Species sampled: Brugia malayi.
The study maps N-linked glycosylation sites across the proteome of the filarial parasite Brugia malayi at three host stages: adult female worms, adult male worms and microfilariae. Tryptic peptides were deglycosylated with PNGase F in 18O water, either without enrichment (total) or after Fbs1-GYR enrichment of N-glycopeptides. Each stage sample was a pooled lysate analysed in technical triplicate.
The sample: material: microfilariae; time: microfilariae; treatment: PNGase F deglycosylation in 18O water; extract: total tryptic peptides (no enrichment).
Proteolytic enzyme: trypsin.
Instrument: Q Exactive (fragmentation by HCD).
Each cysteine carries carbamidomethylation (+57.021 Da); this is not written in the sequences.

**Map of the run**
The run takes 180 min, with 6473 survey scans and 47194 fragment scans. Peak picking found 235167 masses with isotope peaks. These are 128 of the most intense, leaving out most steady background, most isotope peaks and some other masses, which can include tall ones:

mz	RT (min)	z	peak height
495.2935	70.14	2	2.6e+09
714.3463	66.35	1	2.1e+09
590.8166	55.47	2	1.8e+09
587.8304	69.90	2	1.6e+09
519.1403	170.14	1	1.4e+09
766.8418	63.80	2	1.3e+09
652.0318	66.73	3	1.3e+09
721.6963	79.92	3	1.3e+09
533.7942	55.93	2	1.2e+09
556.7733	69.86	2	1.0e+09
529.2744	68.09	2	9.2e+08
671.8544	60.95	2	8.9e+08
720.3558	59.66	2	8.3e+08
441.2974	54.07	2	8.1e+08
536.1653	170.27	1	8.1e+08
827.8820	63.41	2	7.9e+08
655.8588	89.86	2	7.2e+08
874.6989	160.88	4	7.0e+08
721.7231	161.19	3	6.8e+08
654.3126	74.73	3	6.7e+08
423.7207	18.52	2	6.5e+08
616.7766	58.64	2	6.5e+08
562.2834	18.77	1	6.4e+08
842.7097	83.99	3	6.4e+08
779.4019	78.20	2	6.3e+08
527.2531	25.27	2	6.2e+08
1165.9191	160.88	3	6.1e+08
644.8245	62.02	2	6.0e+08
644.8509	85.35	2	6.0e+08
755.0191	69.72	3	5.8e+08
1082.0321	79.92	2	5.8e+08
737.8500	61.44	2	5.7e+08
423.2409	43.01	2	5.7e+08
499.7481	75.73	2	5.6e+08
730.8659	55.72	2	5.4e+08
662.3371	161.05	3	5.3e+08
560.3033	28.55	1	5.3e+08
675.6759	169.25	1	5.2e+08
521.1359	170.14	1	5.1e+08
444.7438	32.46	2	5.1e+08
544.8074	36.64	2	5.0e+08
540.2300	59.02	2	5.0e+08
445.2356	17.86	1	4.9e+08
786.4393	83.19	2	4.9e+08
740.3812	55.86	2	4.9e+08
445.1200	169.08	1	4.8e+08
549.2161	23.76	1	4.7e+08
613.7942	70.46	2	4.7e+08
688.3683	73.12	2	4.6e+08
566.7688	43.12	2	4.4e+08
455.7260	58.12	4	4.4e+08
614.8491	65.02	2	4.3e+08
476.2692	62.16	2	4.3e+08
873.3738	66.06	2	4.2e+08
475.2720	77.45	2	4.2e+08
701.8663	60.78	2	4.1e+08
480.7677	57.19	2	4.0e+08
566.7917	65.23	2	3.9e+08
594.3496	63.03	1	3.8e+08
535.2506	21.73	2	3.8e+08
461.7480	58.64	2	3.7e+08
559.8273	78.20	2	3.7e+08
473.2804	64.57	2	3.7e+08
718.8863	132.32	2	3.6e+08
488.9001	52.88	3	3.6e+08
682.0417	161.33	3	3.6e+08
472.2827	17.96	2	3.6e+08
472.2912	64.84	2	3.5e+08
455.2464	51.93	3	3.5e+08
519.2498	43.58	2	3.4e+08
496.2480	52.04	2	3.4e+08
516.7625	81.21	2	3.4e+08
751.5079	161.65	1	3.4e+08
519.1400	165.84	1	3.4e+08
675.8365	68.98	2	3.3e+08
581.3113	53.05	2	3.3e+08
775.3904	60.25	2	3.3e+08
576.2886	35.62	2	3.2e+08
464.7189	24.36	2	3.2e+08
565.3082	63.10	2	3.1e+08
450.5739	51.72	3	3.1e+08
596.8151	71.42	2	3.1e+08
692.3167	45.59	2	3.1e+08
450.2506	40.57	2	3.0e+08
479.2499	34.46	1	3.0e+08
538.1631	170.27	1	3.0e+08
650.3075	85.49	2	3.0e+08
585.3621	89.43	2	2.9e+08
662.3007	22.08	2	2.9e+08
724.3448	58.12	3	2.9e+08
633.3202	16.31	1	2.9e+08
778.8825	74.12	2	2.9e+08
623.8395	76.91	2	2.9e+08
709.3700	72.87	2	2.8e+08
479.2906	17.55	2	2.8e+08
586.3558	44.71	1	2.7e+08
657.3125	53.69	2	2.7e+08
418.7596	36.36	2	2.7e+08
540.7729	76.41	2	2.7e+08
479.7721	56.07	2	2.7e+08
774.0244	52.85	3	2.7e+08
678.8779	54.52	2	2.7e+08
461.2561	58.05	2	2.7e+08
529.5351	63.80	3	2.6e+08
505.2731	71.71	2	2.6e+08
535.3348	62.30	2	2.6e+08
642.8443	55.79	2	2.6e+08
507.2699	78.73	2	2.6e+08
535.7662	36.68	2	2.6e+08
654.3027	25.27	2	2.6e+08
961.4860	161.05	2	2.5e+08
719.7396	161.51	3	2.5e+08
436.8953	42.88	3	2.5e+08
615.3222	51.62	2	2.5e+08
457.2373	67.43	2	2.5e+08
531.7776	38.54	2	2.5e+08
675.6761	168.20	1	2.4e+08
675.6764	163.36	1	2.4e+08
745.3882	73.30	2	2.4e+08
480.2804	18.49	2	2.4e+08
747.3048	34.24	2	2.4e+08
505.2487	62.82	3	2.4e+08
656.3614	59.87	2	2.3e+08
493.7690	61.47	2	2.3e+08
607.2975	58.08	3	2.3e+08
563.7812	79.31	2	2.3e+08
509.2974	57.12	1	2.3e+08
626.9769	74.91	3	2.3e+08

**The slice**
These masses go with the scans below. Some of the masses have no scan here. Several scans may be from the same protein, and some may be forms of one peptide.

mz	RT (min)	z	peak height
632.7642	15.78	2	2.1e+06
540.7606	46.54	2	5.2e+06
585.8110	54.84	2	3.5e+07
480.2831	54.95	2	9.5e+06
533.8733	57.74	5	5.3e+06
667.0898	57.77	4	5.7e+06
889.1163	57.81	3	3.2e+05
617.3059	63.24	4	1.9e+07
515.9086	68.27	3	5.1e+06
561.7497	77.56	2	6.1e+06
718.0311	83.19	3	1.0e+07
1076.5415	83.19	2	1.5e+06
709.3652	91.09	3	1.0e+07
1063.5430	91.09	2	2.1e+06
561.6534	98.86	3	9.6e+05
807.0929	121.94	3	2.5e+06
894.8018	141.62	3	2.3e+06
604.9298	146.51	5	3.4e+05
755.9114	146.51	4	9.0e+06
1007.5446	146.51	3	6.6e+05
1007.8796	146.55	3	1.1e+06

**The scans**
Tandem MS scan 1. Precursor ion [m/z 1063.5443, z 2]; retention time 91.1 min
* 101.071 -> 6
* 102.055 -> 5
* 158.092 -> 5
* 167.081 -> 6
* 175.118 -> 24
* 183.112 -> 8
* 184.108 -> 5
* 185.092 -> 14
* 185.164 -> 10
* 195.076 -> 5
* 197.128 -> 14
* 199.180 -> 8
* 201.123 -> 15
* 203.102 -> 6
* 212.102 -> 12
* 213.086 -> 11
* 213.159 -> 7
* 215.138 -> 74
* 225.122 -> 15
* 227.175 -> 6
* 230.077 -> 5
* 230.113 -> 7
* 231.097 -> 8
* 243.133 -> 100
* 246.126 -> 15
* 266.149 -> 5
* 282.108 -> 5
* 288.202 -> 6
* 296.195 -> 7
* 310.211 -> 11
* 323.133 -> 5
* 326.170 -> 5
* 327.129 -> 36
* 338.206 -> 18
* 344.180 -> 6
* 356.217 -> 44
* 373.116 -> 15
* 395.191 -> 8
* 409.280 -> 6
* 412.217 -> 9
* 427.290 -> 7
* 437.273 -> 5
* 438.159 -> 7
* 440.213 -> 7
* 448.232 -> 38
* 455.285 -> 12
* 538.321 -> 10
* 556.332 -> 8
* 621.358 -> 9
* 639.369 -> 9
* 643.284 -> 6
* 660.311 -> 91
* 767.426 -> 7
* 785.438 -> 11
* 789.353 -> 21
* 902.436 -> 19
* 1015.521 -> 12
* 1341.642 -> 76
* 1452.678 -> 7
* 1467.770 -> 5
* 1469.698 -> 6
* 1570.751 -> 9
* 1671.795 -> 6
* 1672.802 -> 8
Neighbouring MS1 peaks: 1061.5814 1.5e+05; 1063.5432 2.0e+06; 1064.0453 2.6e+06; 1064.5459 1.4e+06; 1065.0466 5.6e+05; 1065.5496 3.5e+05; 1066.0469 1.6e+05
Annotated peaks:
immonium Q	101.071
a1	102.055
y1-NH3	158.092
y1	175.118
internal-VT-H2O	183.112
internal-PN-CO	184.108
internal-PD-CO	185.092
internal-IV-CO	185.164
internal-LI-CO	199.180
internal-VT	201.123
internal-TT	203.102
internal-PN	212.102
internal-PD	213.086
internal-IV	213.159
a2	215.138
b2-H2O	225.122
internal-LI	227.175
internal-ND	230.077
internal-TQ	230.113
b2	243.133
y2	288.202
internal-PND	327.129
b3-H2O	338.206
b3	356.217
internal-PDC	373.116
a4	427.290
b4-H2O	437.273
internal-PNDI	440.213
y3	448.232
b4	455.285
b5-H2O	538.321
b5	556.332
b6-H2O	639.369
y5-NH3	643.284
y5	660.311
b7-H2O	767.426
b7	785.438
y6	789.353
y7	902.436
y8	1015.521
y11	1341.642
y12-NH3	1452.678
y12	1469.698
y13	1570.751
y14	1671.795
y14 13C	1672.802
Possible sequences:
#1 ELIVTTQPNDILEPDCIR, confident
Source protein: DnaJ protein, putative (Bma-dnj-19, A0A4E9FHB4)

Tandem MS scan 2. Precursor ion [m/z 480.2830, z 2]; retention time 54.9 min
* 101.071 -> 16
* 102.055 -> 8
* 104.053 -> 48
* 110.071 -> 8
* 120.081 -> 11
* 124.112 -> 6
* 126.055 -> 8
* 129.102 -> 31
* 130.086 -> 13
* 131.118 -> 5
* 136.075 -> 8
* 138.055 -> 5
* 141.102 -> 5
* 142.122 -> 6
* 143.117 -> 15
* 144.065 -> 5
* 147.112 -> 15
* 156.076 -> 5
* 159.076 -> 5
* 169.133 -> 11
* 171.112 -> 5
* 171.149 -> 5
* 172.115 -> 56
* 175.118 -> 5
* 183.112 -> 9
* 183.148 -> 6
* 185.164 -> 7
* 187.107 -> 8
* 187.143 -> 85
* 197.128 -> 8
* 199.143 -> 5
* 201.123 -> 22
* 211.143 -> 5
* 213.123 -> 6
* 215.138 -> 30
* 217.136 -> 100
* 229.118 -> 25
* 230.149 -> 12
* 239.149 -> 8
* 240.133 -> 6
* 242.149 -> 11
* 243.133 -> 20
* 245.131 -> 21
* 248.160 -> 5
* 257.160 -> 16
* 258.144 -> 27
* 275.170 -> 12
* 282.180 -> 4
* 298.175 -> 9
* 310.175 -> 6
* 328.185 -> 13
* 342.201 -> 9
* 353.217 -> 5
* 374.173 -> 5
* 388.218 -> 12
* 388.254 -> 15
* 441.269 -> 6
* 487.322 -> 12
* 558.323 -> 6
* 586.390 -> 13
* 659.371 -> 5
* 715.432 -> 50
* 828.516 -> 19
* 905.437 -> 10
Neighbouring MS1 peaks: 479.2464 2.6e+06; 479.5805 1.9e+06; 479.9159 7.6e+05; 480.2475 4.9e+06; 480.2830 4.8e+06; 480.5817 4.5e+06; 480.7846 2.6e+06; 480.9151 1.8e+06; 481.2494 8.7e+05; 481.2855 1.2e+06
Annotated peaks:
immonium Q	101.071
immonium E	102.055
immonium M	104.053
y1-H2O	129.102
y1-NH3	130.086
y1	147.112
a2	217.136
b2	245.131
y2-H2O	257.160
y2-NH3	258.144
y2	275.170
internal-EVV-H2O	310.175
internal-EVV	328.185
internal-LEV	342.201
b3	374.173
y3	388.254
internal-LEVV	441.269
y4	487.322
y5	586.390
y6	715.432
y7	828.516
Possible sequences:
#1 MLEVVIQK, confident
Source protein: DnaJ protein, putative (Bma-dnj-19, A0A4E9FHB4)

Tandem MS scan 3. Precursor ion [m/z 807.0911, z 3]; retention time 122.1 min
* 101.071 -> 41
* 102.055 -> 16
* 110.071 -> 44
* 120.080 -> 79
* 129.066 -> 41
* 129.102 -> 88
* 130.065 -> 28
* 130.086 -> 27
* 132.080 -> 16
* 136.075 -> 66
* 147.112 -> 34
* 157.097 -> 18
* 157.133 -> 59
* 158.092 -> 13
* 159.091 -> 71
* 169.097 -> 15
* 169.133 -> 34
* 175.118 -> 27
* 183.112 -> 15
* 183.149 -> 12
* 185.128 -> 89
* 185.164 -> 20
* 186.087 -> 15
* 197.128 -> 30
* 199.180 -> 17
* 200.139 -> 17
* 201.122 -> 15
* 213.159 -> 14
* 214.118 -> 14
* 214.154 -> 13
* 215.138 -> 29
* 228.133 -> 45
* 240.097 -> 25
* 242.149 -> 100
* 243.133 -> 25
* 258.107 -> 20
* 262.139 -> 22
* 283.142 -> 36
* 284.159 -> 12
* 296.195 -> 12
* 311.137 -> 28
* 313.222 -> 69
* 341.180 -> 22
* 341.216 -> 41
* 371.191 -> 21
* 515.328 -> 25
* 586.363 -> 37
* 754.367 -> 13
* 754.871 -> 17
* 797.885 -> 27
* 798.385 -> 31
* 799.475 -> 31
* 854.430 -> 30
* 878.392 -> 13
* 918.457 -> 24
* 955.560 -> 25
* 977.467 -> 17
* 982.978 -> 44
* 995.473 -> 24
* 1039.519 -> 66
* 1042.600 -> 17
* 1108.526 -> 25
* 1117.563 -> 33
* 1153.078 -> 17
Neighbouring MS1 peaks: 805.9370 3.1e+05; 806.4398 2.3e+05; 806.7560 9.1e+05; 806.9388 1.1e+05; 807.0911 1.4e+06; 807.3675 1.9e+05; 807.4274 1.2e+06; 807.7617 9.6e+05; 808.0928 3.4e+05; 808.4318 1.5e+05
Annotated peaks:
immonium Q	101.071
immonium E	102.055
immonium F	120.080
y1-H2O	129.102
y1-NH3	130.086
y1	147.112
a2	157.133
b2	185.128
a3	214.154
internal-AGV	228.133
b3	242.149
y2	262.139
a4	313.222
b4	341.216
internal-LEQ	371.191
y13^2	754.367
y13^2 13C	754.871
y14^2	797.885
y14^2 13C	798.385
y15^2	854.430
y16^2	918.457
y17^2	982.978
y18^2	1039.519
y9	1108.526
y20^2	1117.563
y21^2	1153.078
Possible sequences:
#1 IAGVLEQLSGTLQPTRDETFDK as its M+1 isotope, confident
Source protein: Bm3093, isoform a; Bm3093, isoform c (Bm3093, A0A1I9G6C5)

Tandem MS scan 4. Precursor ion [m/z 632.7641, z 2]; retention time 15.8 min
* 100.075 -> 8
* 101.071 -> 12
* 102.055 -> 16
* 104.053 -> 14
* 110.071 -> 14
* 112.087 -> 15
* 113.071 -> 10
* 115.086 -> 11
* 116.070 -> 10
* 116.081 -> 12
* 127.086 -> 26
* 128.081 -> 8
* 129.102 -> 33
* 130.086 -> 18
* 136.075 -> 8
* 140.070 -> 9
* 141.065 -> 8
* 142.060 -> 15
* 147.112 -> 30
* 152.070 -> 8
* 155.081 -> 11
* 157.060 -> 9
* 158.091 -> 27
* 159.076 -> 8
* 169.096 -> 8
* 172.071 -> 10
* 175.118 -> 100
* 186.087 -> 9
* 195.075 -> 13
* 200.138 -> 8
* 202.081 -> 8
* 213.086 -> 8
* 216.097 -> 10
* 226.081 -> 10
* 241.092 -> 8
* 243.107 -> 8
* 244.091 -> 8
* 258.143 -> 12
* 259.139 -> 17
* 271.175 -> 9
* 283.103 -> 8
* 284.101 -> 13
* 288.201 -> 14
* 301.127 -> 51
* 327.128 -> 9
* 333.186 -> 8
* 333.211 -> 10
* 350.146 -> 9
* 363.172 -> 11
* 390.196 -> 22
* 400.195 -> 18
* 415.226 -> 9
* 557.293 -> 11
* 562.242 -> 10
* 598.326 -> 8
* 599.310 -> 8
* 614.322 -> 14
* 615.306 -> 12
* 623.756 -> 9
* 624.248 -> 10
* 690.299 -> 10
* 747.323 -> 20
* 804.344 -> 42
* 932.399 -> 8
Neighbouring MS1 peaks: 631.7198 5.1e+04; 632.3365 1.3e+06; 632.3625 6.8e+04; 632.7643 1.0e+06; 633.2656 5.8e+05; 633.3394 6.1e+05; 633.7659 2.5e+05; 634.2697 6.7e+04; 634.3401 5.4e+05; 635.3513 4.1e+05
Annotated peaks:
immonium Q	101.071
immonium E	102.055
immonium M	104.053
y1-H2O	129.102
y1-NH3	130.086
y1	147.112
internal-GGG	172.071
internal-GGA	186.087
internal-QGG	243.107
internal-AGD	244.091
y2-H2O	258.143
y4	390.196
y6	562.242
precursor-H2O^2	623.756
precursor-NH3^2	624.248
y8	690.299
y9	747.323
y10	804.344
y11	932.399
Possible sequences:
#1 MSNQGGGAGDGGEK, confident
Source protein: Bm3093, isoform a; Bm3093, isoform c (Bm3093, A0A1I9G6C5)

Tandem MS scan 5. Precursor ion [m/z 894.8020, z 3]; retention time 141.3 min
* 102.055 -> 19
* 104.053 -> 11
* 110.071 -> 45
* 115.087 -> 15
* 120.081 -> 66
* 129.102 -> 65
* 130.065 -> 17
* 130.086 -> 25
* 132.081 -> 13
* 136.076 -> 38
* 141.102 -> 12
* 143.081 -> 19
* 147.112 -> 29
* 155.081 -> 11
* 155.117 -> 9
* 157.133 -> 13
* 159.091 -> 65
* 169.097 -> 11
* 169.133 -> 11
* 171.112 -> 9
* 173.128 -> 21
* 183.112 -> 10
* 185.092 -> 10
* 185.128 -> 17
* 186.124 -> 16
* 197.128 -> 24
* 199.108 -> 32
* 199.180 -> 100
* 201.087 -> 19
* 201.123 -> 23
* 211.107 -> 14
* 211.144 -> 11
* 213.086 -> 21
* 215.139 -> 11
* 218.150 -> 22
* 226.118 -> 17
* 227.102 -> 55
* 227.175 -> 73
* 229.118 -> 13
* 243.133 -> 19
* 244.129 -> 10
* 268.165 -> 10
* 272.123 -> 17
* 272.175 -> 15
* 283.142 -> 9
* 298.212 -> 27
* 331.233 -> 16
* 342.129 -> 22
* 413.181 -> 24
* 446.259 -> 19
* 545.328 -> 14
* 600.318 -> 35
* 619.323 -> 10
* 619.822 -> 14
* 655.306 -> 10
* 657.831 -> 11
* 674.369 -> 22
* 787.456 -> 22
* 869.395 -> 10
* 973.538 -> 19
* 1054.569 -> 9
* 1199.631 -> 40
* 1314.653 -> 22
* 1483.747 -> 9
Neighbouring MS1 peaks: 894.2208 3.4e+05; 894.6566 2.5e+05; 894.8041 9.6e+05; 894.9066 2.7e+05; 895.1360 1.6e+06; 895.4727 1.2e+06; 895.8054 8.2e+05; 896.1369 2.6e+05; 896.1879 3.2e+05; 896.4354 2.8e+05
Annotated peaks:
immonium E	102.055
internal-AA-CO	115.087
y1-H2O	129.102
y1-NH3	130.086
internal-AA	143.081
y1	147.112
internal-LA-CO	157.133
immonium W	159.091
internal-DP-CO	185.092
internal-LA	185.128
internal-PE-CO	199.108
a2	199.180
internal-AE	201.087
y2-NH3	201.123
internal-DP	213.086
internal-LE-CO	215.139
y2	218.150
internal-PE	227.102
b2	227.175
internal-ID	229.118
internal-LE	243.133
internal-DK	244.129
internal-AAE	272.123
b3	298.212
y3	331.233
internal-DPE	342.129
internal-PEW	413.181
y4	446.259
y5	545.328
y10^2	600.318
b12-H2O^2	619.323
b12-H2O^2 13C	619.822
internal-PEWLE	655.306
y11^2	657.831
y6	674.369
y7	787.456
y8	973.538
b10	1054.569
y10	1199.631
y11	1314.653
b14	1483.747
Possible sequences:
#1 LLAAEADKLENSIDPEWLEVDIAK, confident
Source protein: Bm3093, isoform a; Bm3093, isoform c (Bm3093, A0A1I9G6C5)

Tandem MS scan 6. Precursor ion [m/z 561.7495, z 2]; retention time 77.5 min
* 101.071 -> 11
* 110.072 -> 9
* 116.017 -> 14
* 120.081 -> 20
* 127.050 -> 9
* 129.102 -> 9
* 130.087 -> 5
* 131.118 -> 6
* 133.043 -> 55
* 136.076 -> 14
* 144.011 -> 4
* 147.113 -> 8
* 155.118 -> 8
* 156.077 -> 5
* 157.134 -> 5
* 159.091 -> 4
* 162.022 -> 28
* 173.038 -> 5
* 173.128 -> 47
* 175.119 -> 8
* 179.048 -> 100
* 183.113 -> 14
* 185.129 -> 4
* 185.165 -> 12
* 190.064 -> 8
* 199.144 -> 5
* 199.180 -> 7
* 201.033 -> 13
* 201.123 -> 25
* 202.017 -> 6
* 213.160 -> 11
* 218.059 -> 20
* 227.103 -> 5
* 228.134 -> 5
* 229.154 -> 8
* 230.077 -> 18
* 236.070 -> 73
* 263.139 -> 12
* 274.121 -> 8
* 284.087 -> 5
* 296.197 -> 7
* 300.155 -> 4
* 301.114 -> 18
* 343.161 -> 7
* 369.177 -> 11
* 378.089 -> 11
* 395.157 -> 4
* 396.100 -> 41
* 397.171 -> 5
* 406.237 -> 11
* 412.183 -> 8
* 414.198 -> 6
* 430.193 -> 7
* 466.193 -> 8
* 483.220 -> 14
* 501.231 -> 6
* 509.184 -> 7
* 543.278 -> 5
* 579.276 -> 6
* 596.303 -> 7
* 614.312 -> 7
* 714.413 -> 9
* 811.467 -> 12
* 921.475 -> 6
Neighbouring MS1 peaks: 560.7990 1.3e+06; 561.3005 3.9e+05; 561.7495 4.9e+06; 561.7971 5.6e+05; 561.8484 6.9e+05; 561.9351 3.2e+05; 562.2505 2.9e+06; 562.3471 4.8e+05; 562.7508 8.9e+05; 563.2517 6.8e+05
Annotated peaks:
immonium C(cam)	133.043
a2	173.128
y1	179.048
b2-H2O	183.113
b2	201.123
y2-H2O	218.059
y2	236.070
b3-H2O	296.197
internal-DAL	300.155
internal-NDA	301.114
internal-LND	343.161
y3-H2O	378.089
y3	396.100
internal-LNDA	414.198
internal-SLND	430.193
y4	509.184
b5	543.278
b6-H2O	596.303
b6	614.312
Possible sequences:
#1 ISLNDALCGC, confident
Source protein: DnaJ protein, putative (Bma-dnj-19, A0A4E9FHB4)

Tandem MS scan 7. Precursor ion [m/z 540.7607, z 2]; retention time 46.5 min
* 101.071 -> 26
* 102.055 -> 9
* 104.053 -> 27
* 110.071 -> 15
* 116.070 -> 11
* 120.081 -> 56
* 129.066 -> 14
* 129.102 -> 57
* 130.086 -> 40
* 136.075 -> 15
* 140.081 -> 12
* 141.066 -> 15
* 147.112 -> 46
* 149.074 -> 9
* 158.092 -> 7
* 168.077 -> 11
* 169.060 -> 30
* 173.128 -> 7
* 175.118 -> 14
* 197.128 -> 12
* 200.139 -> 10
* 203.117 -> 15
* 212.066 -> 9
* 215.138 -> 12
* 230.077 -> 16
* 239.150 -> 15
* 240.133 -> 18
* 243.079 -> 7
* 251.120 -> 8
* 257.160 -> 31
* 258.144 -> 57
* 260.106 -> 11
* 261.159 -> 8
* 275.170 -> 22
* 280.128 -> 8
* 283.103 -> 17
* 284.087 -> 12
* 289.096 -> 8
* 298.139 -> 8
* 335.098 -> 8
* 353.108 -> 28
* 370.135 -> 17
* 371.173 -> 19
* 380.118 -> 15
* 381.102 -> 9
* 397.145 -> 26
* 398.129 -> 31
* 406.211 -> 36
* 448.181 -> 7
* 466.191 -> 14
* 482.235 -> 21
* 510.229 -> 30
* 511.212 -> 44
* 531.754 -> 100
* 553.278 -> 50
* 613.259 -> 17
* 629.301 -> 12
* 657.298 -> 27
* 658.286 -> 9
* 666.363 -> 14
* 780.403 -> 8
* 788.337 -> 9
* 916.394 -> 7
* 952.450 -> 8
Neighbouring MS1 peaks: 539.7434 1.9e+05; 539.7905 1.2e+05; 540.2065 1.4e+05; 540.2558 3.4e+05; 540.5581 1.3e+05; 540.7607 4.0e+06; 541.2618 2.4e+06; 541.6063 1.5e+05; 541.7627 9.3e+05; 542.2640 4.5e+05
Annotated peaks:
a1	101.071
immonium M	104.053
immonium F	120.081
y1-H2O	129.102
y1-NH3	130.086
y1	147.112
a2	158.092
b2-H2O	168.077
b2-NH3	169.060
internal-DN	230.077
y2-H2O	257.160
y2-NH3	258.144
internal-MQ	260.106
internal-LF	261.159
y2	275.170
b3-H2O	283.103
b3-NH3	284.087
b4-H2O	397.145
b4-NH3	398.129
y3	406.211
b5-H2O	510.229
b5-NH3	511.212
precursor-H2O^2	531.754
y4	553.278
b6-H2O	657.298
b6-NH3	658.286
y5	666.363
y6	780.403
b7-H2O	788.337
b8-H2O	916.394
y8	952.450
Possible sequences:
#1 QGDNLFMQK, confident
Source protein: DnaJ protein, putative (Bma-dnj-19, A0A4E9FHB4)

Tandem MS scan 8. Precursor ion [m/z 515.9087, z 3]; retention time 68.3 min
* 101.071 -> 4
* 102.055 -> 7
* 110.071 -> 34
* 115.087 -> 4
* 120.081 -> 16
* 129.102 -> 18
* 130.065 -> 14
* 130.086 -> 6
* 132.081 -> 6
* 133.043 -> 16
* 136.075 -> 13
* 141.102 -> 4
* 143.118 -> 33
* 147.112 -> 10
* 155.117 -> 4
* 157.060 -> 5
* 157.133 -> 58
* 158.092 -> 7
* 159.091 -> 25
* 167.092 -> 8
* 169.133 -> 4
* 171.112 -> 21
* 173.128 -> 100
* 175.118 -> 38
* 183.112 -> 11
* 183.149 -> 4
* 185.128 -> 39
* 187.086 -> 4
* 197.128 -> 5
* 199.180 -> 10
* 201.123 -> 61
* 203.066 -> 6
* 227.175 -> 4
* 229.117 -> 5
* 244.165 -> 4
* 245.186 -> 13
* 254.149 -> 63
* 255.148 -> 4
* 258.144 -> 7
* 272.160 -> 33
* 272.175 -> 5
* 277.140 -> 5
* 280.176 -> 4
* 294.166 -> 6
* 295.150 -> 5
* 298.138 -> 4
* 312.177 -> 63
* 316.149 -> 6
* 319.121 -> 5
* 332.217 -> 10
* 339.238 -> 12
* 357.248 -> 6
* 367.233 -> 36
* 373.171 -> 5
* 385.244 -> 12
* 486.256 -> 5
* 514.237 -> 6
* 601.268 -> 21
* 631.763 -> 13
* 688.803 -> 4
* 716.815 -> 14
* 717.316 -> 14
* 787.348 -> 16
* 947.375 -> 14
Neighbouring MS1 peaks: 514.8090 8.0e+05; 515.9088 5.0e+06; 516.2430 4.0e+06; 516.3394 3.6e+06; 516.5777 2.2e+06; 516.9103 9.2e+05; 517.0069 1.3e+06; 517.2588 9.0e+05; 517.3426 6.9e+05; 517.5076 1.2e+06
Annotated peaks:
immonium H	110.071
immonium C(cam)	133.043
a2	143.118
y1-NH3	158.092
immonium W	159.091
b2	171.112
y1	175.118
internal-GIS	258.144
y2-H2O	294.166
y2-NH3	295.150
internal-ISD-H2O	298.138
y2	312.177
internal-ISD	316.149
internal-GISD	373.171
b5	486.256
y4	514.237
y5	601.268
y10^2	631.763
y12^2	716.815
y12^2 13C	717.316
y6	787.348
y7	947.375
Possible sequences:
#1 LGISDICWSSDHR, confident
Source protein: BMA-WDR-5.1 (Bma-wdr-5.1, A0A0K0JGB6)

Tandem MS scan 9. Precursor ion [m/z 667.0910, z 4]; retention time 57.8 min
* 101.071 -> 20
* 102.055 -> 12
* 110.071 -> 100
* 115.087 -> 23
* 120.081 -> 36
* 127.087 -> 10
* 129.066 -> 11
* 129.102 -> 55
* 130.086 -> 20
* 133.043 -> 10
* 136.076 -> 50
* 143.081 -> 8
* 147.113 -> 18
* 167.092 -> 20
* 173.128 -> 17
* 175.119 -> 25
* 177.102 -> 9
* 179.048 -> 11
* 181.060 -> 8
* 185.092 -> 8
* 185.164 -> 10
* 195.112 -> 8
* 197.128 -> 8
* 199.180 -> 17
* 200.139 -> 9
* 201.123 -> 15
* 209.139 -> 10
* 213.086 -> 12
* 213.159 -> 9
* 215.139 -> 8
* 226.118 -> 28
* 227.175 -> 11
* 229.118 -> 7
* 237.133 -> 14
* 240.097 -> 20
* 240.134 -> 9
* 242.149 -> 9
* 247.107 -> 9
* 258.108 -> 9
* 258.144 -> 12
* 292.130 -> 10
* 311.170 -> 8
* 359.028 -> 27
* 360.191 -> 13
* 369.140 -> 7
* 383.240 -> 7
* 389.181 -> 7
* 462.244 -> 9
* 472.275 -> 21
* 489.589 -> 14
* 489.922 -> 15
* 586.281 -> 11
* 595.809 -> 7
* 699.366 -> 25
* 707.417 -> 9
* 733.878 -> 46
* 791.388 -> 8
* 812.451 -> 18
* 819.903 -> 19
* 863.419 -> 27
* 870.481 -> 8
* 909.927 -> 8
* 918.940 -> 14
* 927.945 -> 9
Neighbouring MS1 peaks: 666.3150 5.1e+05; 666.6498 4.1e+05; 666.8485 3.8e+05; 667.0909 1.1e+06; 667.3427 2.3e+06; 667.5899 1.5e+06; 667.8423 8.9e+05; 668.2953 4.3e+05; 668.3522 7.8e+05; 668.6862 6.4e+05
Annotated peaks:
immonium Q	101.071
immonium E	102.055
immonium H	110.071
y1-H2O	129.102
y1-NH3	130.086
immonium Y	136.076
y1	147.113
internal-DP-CO	185.092
internal-LL-CO	199.180
b2	200.139
internal-HV-CO	209.139
internal-DP	213.086
internal-PQ	226.118
internal-LL	227.175
internal-HV	237.133
internal-EQ-H2O	240.097
internal-KE-H2O	240.134
internal-LQ	242.149
internal-EQ	258.108
internal-KE	258.144
internal-QY	292.130
b3-H2O	311.170
y3	383.240
internal-PQY	389.181
b8-NH3^2	462.244
y13^3	489.589
y13^3 13C	489.922
b5	586.281
b6	699.366
y7	707.417
y13^2	733.878
y14^2	791.388
b7	812.451
y15^2	819.903
y16^2	863.419
y8	870.481
y17-NH3^2	918.940
Possible sequences:
#1 AKEQELLQSGDPQYAHYGGPLHVK, confident
Source protein: Bm3093, isoform a; Bm3093, isoform c (Bm3093, A0A1I9G6C5)

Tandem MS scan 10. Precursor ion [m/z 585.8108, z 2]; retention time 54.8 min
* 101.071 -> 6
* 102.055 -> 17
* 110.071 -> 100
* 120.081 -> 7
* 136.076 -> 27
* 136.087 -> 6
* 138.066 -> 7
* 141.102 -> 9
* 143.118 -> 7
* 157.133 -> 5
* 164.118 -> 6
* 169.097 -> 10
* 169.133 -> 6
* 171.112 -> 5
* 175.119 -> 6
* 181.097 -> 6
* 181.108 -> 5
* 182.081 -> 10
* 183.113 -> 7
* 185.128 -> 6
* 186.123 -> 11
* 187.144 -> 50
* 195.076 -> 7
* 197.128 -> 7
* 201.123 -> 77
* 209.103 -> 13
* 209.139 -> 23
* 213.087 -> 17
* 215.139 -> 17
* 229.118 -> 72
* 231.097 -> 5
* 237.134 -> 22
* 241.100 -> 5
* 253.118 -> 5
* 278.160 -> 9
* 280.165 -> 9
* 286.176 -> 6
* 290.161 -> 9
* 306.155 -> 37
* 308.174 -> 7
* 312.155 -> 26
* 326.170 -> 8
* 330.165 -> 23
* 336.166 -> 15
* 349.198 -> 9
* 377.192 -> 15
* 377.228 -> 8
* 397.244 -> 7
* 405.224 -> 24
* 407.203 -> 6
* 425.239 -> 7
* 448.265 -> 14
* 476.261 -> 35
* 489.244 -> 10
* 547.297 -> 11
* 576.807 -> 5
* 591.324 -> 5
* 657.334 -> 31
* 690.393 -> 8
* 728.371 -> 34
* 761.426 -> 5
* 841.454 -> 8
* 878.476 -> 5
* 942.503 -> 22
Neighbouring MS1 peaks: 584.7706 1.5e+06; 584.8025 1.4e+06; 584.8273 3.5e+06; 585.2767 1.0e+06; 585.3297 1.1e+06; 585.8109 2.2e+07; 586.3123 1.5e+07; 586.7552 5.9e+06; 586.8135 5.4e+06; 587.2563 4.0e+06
Annotated peaks:
immonium E	102.055
immonium H	110.071
immonium Y	136.076
internal-AP-CO	141.102
internal-VA-CO	143.118
internal-IA-CO	157.133
internal-AP	169.097
internal-VA	171.112
internal-AH-CO	181.108
y1	182.081
internal-IA	185.128
internal-TI-CO	187.144
internal-TI-H2O	197.128
a2	201.123
internal-AH	209.103
internal-HV-CO	209.139
internal-ET-H2O	213.087
internal-TI	215.139
b2	229.118
internal-ET	231.097
internal-HV	237.134
y2	253.118
internal-TIA	286.176
internal-PAH	306.155
internal-AHV	308.174
b3-H2O	312.155
b3	330.165
internal-APAH	377.192
internal-PAHV	405.224
b4-H2O	425.239
internal-PAHVA	476.261
y4	489.244
precursor-H2O^2	576.807
y6	657.334
y7	728.371
y8	841.454
y9	942.503
Possible sequences:
#1 VETIAPAHVAY, confident
Source protein: Bm3093, isoform a; Bm3093, isoform c (Bm3093, A0A1I9G6C5)

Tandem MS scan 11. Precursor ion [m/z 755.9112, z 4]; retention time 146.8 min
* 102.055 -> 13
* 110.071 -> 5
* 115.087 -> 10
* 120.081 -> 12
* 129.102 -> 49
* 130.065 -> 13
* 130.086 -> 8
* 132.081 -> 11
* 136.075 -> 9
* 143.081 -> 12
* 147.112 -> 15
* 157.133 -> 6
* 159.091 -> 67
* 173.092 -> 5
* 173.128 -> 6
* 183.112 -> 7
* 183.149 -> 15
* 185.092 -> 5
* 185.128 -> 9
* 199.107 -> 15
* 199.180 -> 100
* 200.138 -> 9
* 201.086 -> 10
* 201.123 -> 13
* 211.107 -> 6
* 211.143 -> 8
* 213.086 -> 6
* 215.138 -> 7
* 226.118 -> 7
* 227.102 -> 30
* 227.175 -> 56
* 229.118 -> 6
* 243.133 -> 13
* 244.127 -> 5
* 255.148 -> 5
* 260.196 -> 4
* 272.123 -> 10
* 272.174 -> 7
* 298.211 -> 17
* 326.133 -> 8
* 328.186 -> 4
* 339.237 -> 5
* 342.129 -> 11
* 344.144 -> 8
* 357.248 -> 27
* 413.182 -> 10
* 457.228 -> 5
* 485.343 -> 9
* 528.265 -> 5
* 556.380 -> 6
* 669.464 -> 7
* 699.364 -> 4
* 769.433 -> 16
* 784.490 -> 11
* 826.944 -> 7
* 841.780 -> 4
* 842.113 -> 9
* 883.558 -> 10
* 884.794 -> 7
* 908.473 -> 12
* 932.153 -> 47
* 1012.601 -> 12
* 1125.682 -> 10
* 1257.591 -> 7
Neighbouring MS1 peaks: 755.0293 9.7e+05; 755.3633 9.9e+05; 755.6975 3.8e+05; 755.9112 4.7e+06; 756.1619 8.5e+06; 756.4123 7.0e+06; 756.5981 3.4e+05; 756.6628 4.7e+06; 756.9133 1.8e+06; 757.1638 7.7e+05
Relative to scan 5, this peptide measures about 338.23 Da heavier. Shared peaks include that scan's b2, b3 and y1. Shifted by that mass: scan 5's y2 to 556.380 (y5 here), y3 to 669.464 (y6 here), y4 to 784.490 (y7 here), y5 to 883.558 (y8 here), y6 to 1012.601 (y9 here).
Annotated peaks:
immonium E	102.055
internal-AA-CO	115.087
y1-H2O	129.102
y1-NH3	130.086
internal-AA	143.081
y1	147.112
internal-LA-CO	157.133
immonium W	159.091
internal-AE-CO	173.092
internal-SI-CO	173.128
internal-SI-H2O	183.112
internal-PI-CO	183.149
internal-DP-CO	185.092
internal-LA	185.128
internal-PE-CO	199.107
a2	199.180
internal-AK	200.138
internal-AE	201.086
internal-SI	201.123
internal-PI	211.143
internal-DP	213.086
internal-LE-CO	215.138
internal-PE	227.102
b2	227.175
internal-ID	229.118
internal-LE	243.133
internal-DK	244.127
y2	260.196
internal-AAE	272.123
b3	298.211
internal-EVD-H2O	326.133
internal-VDI	328.186
y3-H2O	339.237
internal-DPE	342.129
internal-EVD	344.144
y3	357.248
internal-PEW	413.182
internal-LEVD	457.228
y4	485.343
y5	556.380
y6	669.464
y18^3	699.364
y13^2	769.433
y7	784.490
y14^2	826.944
y22^3	841.780
y22^3 13C	842.113
y8	883.558
y23^3	884.794
y24^3	908.473
y25^3	932.153
y9	1012.601
y10	1125.682
Possible sequences:
#1 LLAAEADKLENSIDPEWLEVDIAKPIK, confident
Source protein: Bm3093, isoform a; Bm3093, isoform c (Bm3093, A0A1I9G6C5)

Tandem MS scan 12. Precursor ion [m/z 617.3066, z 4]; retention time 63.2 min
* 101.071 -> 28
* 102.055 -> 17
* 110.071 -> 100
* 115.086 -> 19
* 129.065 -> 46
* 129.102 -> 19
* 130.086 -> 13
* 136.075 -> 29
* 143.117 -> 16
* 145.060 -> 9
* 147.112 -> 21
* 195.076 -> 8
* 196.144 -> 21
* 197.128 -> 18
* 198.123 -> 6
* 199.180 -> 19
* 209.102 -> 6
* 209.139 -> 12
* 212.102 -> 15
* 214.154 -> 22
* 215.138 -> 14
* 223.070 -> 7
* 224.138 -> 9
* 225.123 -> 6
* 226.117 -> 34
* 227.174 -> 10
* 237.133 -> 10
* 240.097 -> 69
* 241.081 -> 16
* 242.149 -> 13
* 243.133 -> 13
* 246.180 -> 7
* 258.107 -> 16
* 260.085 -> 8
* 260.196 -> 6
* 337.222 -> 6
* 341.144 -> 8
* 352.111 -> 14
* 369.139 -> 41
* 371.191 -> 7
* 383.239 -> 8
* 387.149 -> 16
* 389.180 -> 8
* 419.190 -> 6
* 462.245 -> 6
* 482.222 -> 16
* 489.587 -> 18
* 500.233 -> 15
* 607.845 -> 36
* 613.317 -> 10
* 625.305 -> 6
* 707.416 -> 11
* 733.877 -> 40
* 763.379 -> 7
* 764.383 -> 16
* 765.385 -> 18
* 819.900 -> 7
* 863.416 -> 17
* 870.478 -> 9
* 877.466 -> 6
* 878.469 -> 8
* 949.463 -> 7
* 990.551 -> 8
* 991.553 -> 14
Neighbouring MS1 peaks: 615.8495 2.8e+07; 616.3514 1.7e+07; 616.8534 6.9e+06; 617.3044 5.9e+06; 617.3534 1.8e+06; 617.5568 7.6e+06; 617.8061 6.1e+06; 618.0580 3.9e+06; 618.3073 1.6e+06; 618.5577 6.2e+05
Relative to scan 9, the neutral mass is about 199.14 Da lighter. Recurring here: scan 9's y1, y3, y7, y8, y13^2, y13^3, y15^2 and y16^2. Moved by the same mass: that scan's b5 to 387.149 (b3 here), b6 to 500.233 (b4 here), b7 to 613.317 (b5 here).
Annotated peaks:
immonium Q	101.071
a1	102.055
immonium H	110.071
y1-H2O	129.102
y1-NH3	130.086
immonium Y	136.075
internal-SG	145.060
y1	147.112
internal-PQ-CO	198.123
internal-LL-CO	199.180
internal-AH	209.102
internal-HV-CO	209.139
internal-GGP	212.102
internal-LQ-CO	214.154
internal-EL-CO	215.138
internal-EL-H2O	225.123
internal-PQ	226.117
internal-LL	227.174
internal-HV	237.133
b2-H2O	240.097
b2-NH3	241.081
internal-LQ	242.149
internal-EL	243.133
y2	246.180
b2	258.107
internal-SGD	260.085
internal-DPQ	341.144
b3-H2O	369.139
internal-QEL	371.191
y3	383.239
b3	387.149
internal-PQY	389.180
b4-H2O	482.222
y13^3	489.587
b4	500.233
b5	613.317
y7	707.416
y13^2	733.877
y15^2	819.900
y16^2	863.416
y8	870.478
Possible sequences:
#1 EQELLQSGDPQYAHYGGPLHVK, confident
Source protein: Bm3093, isoform a; Bm3093, isoform c (Bm3093, A0A1I9G6C5)

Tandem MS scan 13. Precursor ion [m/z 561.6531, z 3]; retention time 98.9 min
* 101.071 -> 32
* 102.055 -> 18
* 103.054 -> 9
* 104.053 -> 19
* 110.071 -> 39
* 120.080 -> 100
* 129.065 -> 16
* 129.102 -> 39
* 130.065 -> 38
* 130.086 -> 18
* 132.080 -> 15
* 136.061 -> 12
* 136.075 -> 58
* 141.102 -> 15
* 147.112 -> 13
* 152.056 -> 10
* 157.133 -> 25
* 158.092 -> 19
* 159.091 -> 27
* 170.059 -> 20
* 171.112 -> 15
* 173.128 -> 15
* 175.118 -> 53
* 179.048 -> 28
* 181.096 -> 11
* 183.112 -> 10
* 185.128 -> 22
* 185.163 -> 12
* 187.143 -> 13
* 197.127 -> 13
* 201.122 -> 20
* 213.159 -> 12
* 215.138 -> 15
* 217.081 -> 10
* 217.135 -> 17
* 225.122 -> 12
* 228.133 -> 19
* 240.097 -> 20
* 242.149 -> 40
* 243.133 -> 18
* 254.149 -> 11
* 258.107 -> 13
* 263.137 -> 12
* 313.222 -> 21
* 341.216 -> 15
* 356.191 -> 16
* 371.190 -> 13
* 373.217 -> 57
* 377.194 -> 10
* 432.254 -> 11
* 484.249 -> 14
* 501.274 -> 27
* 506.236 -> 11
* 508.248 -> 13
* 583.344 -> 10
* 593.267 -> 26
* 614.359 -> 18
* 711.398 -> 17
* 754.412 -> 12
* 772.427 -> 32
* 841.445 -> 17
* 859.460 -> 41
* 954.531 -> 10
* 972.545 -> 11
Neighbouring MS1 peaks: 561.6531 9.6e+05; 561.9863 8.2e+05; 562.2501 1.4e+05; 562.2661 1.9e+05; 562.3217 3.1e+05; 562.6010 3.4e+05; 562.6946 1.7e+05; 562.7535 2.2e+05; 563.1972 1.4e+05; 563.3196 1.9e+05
Annotated peaks:
immonium Q	101.071
immonium E	102.055
a2	157.133
y1-NH3	158.092
y1	175.118
b2	185.128
internal-AGV	228.133
b3	242.149
a4	313.222
b4	341.216
y3-NH3	356.191
internal-LEQ	371.190
y3	373.217
y4-NH3	484.249
y4	501.274
b6	583.344
y5	614.359
b7	711.398
y7-H2O	754.412
y7	772.427
y8-H2O	841.445
y8	859.460
y9-H2O	954.531
y9	972.545
Possible sequences:
#1 IAGVLEQLSGTLQPTR, confident
Source protein: Bm3093, isoform a; Bm3093, isoform c (Bm3093, A0A1I9G6C5)

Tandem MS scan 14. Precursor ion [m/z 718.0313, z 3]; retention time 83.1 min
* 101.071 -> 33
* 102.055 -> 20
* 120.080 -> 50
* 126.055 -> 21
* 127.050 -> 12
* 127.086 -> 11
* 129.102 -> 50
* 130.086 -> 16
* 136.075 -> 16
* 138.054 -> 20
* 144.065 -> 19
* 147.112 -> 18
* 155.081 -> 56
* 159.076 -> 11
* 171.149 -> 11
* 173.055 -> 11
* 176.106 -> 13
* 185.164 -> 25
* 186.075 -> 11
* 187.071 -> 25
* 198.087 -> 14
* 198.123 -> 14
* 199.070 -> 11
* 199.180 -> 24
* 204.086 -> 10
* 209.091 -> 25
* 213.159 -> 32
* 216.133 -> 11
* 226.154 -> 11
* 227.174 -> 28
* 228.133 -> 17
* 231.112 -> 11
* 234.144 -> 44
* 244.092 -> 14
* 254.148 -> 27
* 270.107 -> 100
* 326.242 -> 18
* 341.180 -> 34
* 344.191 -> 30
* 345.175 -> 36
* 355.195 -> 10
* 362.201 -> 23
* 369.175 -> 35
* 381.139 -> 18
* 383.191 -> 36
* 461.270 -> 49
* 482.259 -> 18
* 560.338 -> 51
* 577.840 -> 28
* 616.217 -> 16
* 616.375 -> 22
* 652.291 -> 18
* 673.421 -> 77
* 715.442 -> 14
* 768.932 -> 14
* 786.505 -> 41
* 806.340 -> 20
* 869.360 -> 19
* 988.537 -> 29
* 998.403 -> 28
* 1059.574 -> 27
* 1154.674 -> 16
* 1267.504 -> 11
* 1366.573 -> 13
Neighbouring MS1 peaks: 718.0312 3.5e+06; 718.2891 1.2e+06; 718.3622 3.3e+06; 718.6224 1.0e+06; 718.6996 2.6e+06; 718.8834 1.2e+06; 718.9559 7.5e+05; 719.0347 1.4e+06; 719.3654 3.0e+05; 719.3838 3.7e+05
Annotated peaks:
immonium Q	101.071
immonium E	102.055
y1-H2O	129.102
y1-NH3	130.086
y1	147.112
a2	159.076
b2	187.071
y2-H2O	216.133
y2	234.144
b3	244.092
internal-PGV	254.148
internal-PGD	270.107
internal-VII	326.242
y3-H2O	344.191
y3-NH3	345.175
y3	362.201
internal-PGDV	369.175
internal-EPGV	383.191
y4	461.270
internal-PGDVI	482.259
y5	560.338
y11^2	577.840
b6	616.217
y6	673.421
y15^2	768.932
y7	786.505
b9	869.360
b10	998.403
y11	1154.674
b13	1267.504
b14	1366.573
Possible sequences:
#1 GEGDQEPGVEPGDVIIVVQSK, confident
Source protein: DnaJ protein, putative (Bma-dnj-19, A0A4E9FHB4)

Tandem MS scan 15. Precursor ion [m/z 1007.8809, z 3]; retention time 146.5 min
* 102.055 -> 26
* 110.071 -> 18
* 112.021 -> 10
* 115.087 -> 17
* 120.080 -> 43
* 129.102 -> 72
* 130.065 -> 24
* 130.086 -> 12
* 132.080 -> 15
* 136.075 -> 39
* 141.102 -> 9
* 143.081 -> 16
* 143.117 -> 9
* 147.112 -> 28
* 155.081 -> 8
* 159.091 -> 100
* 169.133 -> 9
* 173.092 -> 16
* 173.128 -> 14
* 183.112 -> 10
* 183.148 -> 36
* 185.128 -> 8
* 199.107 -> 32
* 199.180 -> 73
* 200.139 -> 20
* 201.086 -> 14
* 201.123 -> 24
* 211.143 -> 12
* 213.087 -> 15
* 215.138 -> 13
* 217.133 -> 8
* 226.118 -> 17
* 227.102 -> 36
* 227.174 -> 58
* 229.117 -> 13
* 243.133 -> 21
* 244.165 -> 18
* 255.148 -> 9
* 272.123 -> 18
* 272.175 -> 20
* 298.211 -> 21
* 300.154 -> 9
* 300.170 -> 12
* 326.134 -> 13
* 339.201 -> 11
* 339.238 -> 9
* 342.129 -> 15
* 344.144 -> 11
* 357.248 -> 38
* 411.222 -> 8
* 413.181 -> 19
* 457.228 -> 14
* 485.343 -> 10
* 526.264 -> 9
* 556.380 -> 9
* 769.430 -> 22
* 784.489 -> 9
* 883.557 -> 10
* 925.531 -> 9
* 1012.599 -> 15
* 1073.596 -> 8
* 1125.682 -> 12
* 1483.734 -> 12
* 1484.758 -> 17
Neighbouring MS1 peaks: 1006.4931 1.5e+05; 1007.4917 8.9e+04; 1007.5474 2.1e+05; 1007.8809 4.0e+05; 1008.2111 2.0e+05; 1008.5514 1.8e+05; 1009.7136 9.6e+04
Annotated peaks:
immonium E	102.055
y1-H2O	129.102
y1-NH3	130.086
y1	147.112
immonium W	159.091
a2	199.180
b2	227.174
internal-AAE	272.123
b3	298.211
internal-DIA	300.154
internal-EVD-H2O	326.134
y3-H2O	339.238
internal-DPE	342.129
internal-EVD	344.144
y3	357.248
internal-PEW	413.181
internal-LEVD	457.228
y4	485.343
internal-PEWL	526.264
y5	556.380
y13^2	769.430
y7	784.489
y8	883.557
b9	925.531
y9	1012.599
y10	1125.682
Possible sequences:
#1 LLAAEADKLENSIDPEWLEVDIAKPIK as its M+1 isotope, probable
Source protein: Bm3093, isoform a; Bm3093, isoform c (Bm3093, A0A1I9G6C5)

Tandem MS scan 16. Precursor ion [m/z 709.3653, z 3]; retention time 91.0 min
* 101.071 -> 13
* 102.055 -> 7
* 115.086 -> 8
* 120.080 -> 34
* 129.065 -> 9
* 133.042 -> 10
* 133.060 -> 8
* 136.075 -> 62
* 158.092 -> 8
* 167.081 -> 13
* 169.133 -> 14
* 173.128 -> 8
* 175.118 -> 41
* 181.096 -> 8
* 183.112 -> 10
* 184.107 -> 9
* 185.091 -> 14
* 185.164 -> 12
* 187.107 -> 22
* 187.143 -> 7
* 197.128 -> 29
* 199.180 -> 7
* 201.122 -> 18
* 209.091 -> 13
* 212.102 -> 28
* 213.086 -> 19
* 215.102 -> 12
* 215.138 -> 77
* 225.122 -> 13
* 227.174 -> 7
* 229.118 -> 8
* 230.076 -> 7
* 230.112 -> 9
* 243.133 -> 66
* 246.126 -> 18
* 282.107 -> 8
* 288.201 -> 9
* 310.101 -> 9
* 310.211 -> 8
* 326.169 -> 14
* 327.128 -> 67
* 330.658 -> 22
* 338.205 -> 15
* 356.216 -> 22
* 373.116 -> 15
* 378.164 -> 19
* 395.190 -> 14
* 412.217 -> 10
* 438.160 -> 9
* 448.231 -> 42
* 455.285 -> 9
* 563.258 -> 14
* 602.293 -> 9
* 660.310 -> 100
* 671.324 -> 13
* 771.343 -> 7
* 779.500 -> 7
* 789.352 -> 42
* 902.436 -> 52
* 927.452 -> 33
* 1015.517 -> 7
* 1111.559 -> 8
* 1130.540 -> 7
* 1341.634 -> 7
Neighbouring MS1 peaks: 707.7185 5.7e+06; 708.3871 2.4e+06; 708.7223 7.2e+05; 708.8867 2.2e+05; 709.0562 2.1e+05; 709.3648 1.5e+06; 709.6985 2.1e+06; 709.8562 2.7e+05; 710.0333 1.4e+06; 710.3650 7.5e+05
Same neutral mass as scan 1, in a different charge state and at about the same time. Shared peaks include scan 1's y1, y2, y3, y5, y6, y7, y8 and y11.
Annotated peaks:
immonium Q	101.071
a1	102.055
immonium C(cam)	133.042
y1-NH3	158.092
internal-VT-CO	173.128
y1	175.118
internal-VT-H2O	183.112
internal-PN-CO	184.107
internal-PD-CO	185.091
internal-LI-CO	199.180
internal-VT	201.122
internal-PN	212.102
internal-PD	213.086
a2	215.138
b2-H2O	225.122
internal-LI	227.174
internal-DI	229.118
internal-ND	230.076
internal-TQ	230.112
b2	243.133
y2	288.201
internal-PND	327.128
y5^2	330.658
b3-H2O	338.205
b3	356.216
internal-PDC	373.116
y3	448.231
b4	455.285
y4	563.258
y5	660.310
y11^2	671.324
y6-H2O	771.343
y6	789.352
y7	902.436
y8	1015.517
b10	1111.559
y9	1130.540
y11	1341.634
Possible sequences:
#1 ELIVTTQPNDILEPDCIR, confident
Source protein: DnaJ protein, putative (Bma-dnj-19, A0A4E9FHB4)

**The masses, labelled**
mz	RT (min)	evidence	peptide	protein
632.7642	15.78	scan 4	MSNQGGGAGDGGEK	Bm3093, isoform a; Bm3093, isoform c (A0A1I9G6C5)
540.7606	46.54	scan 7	QGDNLFMQK	Bma-dnj-19
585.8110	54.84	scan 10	VETIAPAHVAY	Bm3093, isoform a; Bm3093, isoform c (A0A1I9G6C5)
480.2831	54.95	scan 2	MLEVVIQK	Bma-dnj-19
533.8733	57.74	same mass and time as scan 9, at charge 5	AKEQELLQSGDPQYAHYGGPLHVK	Bm3093, isoform a; Bm3093, isoform c (A0A1I9G6C5)
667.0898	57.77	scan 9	AKEQELLQSGDPQYAHYGGPLHVK	Bm3093, isoform a; Bm3093, isoform c (A0A1I9G6C5)
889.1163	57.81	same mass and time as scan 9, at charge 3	AKEQELLQSGDPQYAHYGGPLHVK	Bm3093, isoform a; Bm3093, isoform c (A0A1I9G6C5)
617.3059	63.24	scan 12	EQELLQSGDPQYAHYGGPLHVK	Bm3093, isoform a; Bm3093, isoform c (A0A1I9G6C5)
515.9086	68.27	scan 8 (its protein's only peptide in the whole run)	LGISDICWSSDHR	Bma-wdr-5.1 (rests on one peptide)
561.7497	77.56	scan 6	ISLNDALCGC	Bma-dnj-19
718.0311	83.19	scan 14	GEGDQEPGVEPGDVIIVVQSK	Bma-dnj-19
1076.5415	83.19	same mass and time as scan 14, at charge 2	GEGDQEPGVEPGDVIIVVQSK	Bma-dnj-19
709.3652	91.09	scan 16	ELIVTTQPNDILEPDCIR	Bma-dnj-19
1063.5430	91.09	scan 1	ELIVTTQPNDILEPDCIR	Bma-dnj-19
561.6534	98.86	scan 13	IAGVLEQLSGTLQPTR	Bm3093, isoform a; Bm3093, isoform c (A0A1I9G6C5)
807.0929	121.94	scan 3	IAGVLEQLSGTLQPTRDETFDK as its M+1 isotope	Bm3093, isoform a; Bm3093, isoform c (A0A1I9G6C5)
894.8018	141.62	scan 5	LLAAEADKLENSIDPEWLEVDIAK	Bm3093, isoform a; Bm3093, isoform c (A0A1I9G6C5)
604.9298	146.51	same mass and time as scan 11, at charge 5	LLAAEADKLENSIDPEWLEVDIAKPIK	Bm3093, isoform a; Bm3093, isoform c (A0A1I9G6C5)
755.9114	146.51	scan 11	LLAAEADKLENSIDPEWLEVDIAKPIK	Bm3093, isoform a; Bm3093, isoform c (A0A1I9G6C5)
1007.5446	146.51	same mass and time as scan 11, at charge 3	LLAAEADKLENSIDPEWLEVDIAKPIK	Bm3093, isoform a; Bm3093, isoform c (A0A1I9G6C5)
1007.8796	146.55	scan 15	LLAAEADKLENSIDPEWLEVDIAKPIK as its M+1 isotope	Bm3093, isoform a; Bm3093, isoform c (A0A1I9G6C5)

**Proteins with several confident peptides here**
- Scans 1, 2, 6, 7, 14 and 16: 5 peptides of DnaJ protein, putative (Bma-dnj-19, A0A4E9FHB4). These scans cover residues 228-235, 247-267, 275-283, 285-294 and 305-322 of its 434 residues.
- Scans 3, 4, 5, 9, 10, 11, 12, 13 and 15: 8 peptides of Bm3093, isoform a; Bm3093, isoform c (Bm3093, A0A1I9G6C5). These scans cover residues 160-186, 238-272 and 275-310 of its 375 residues.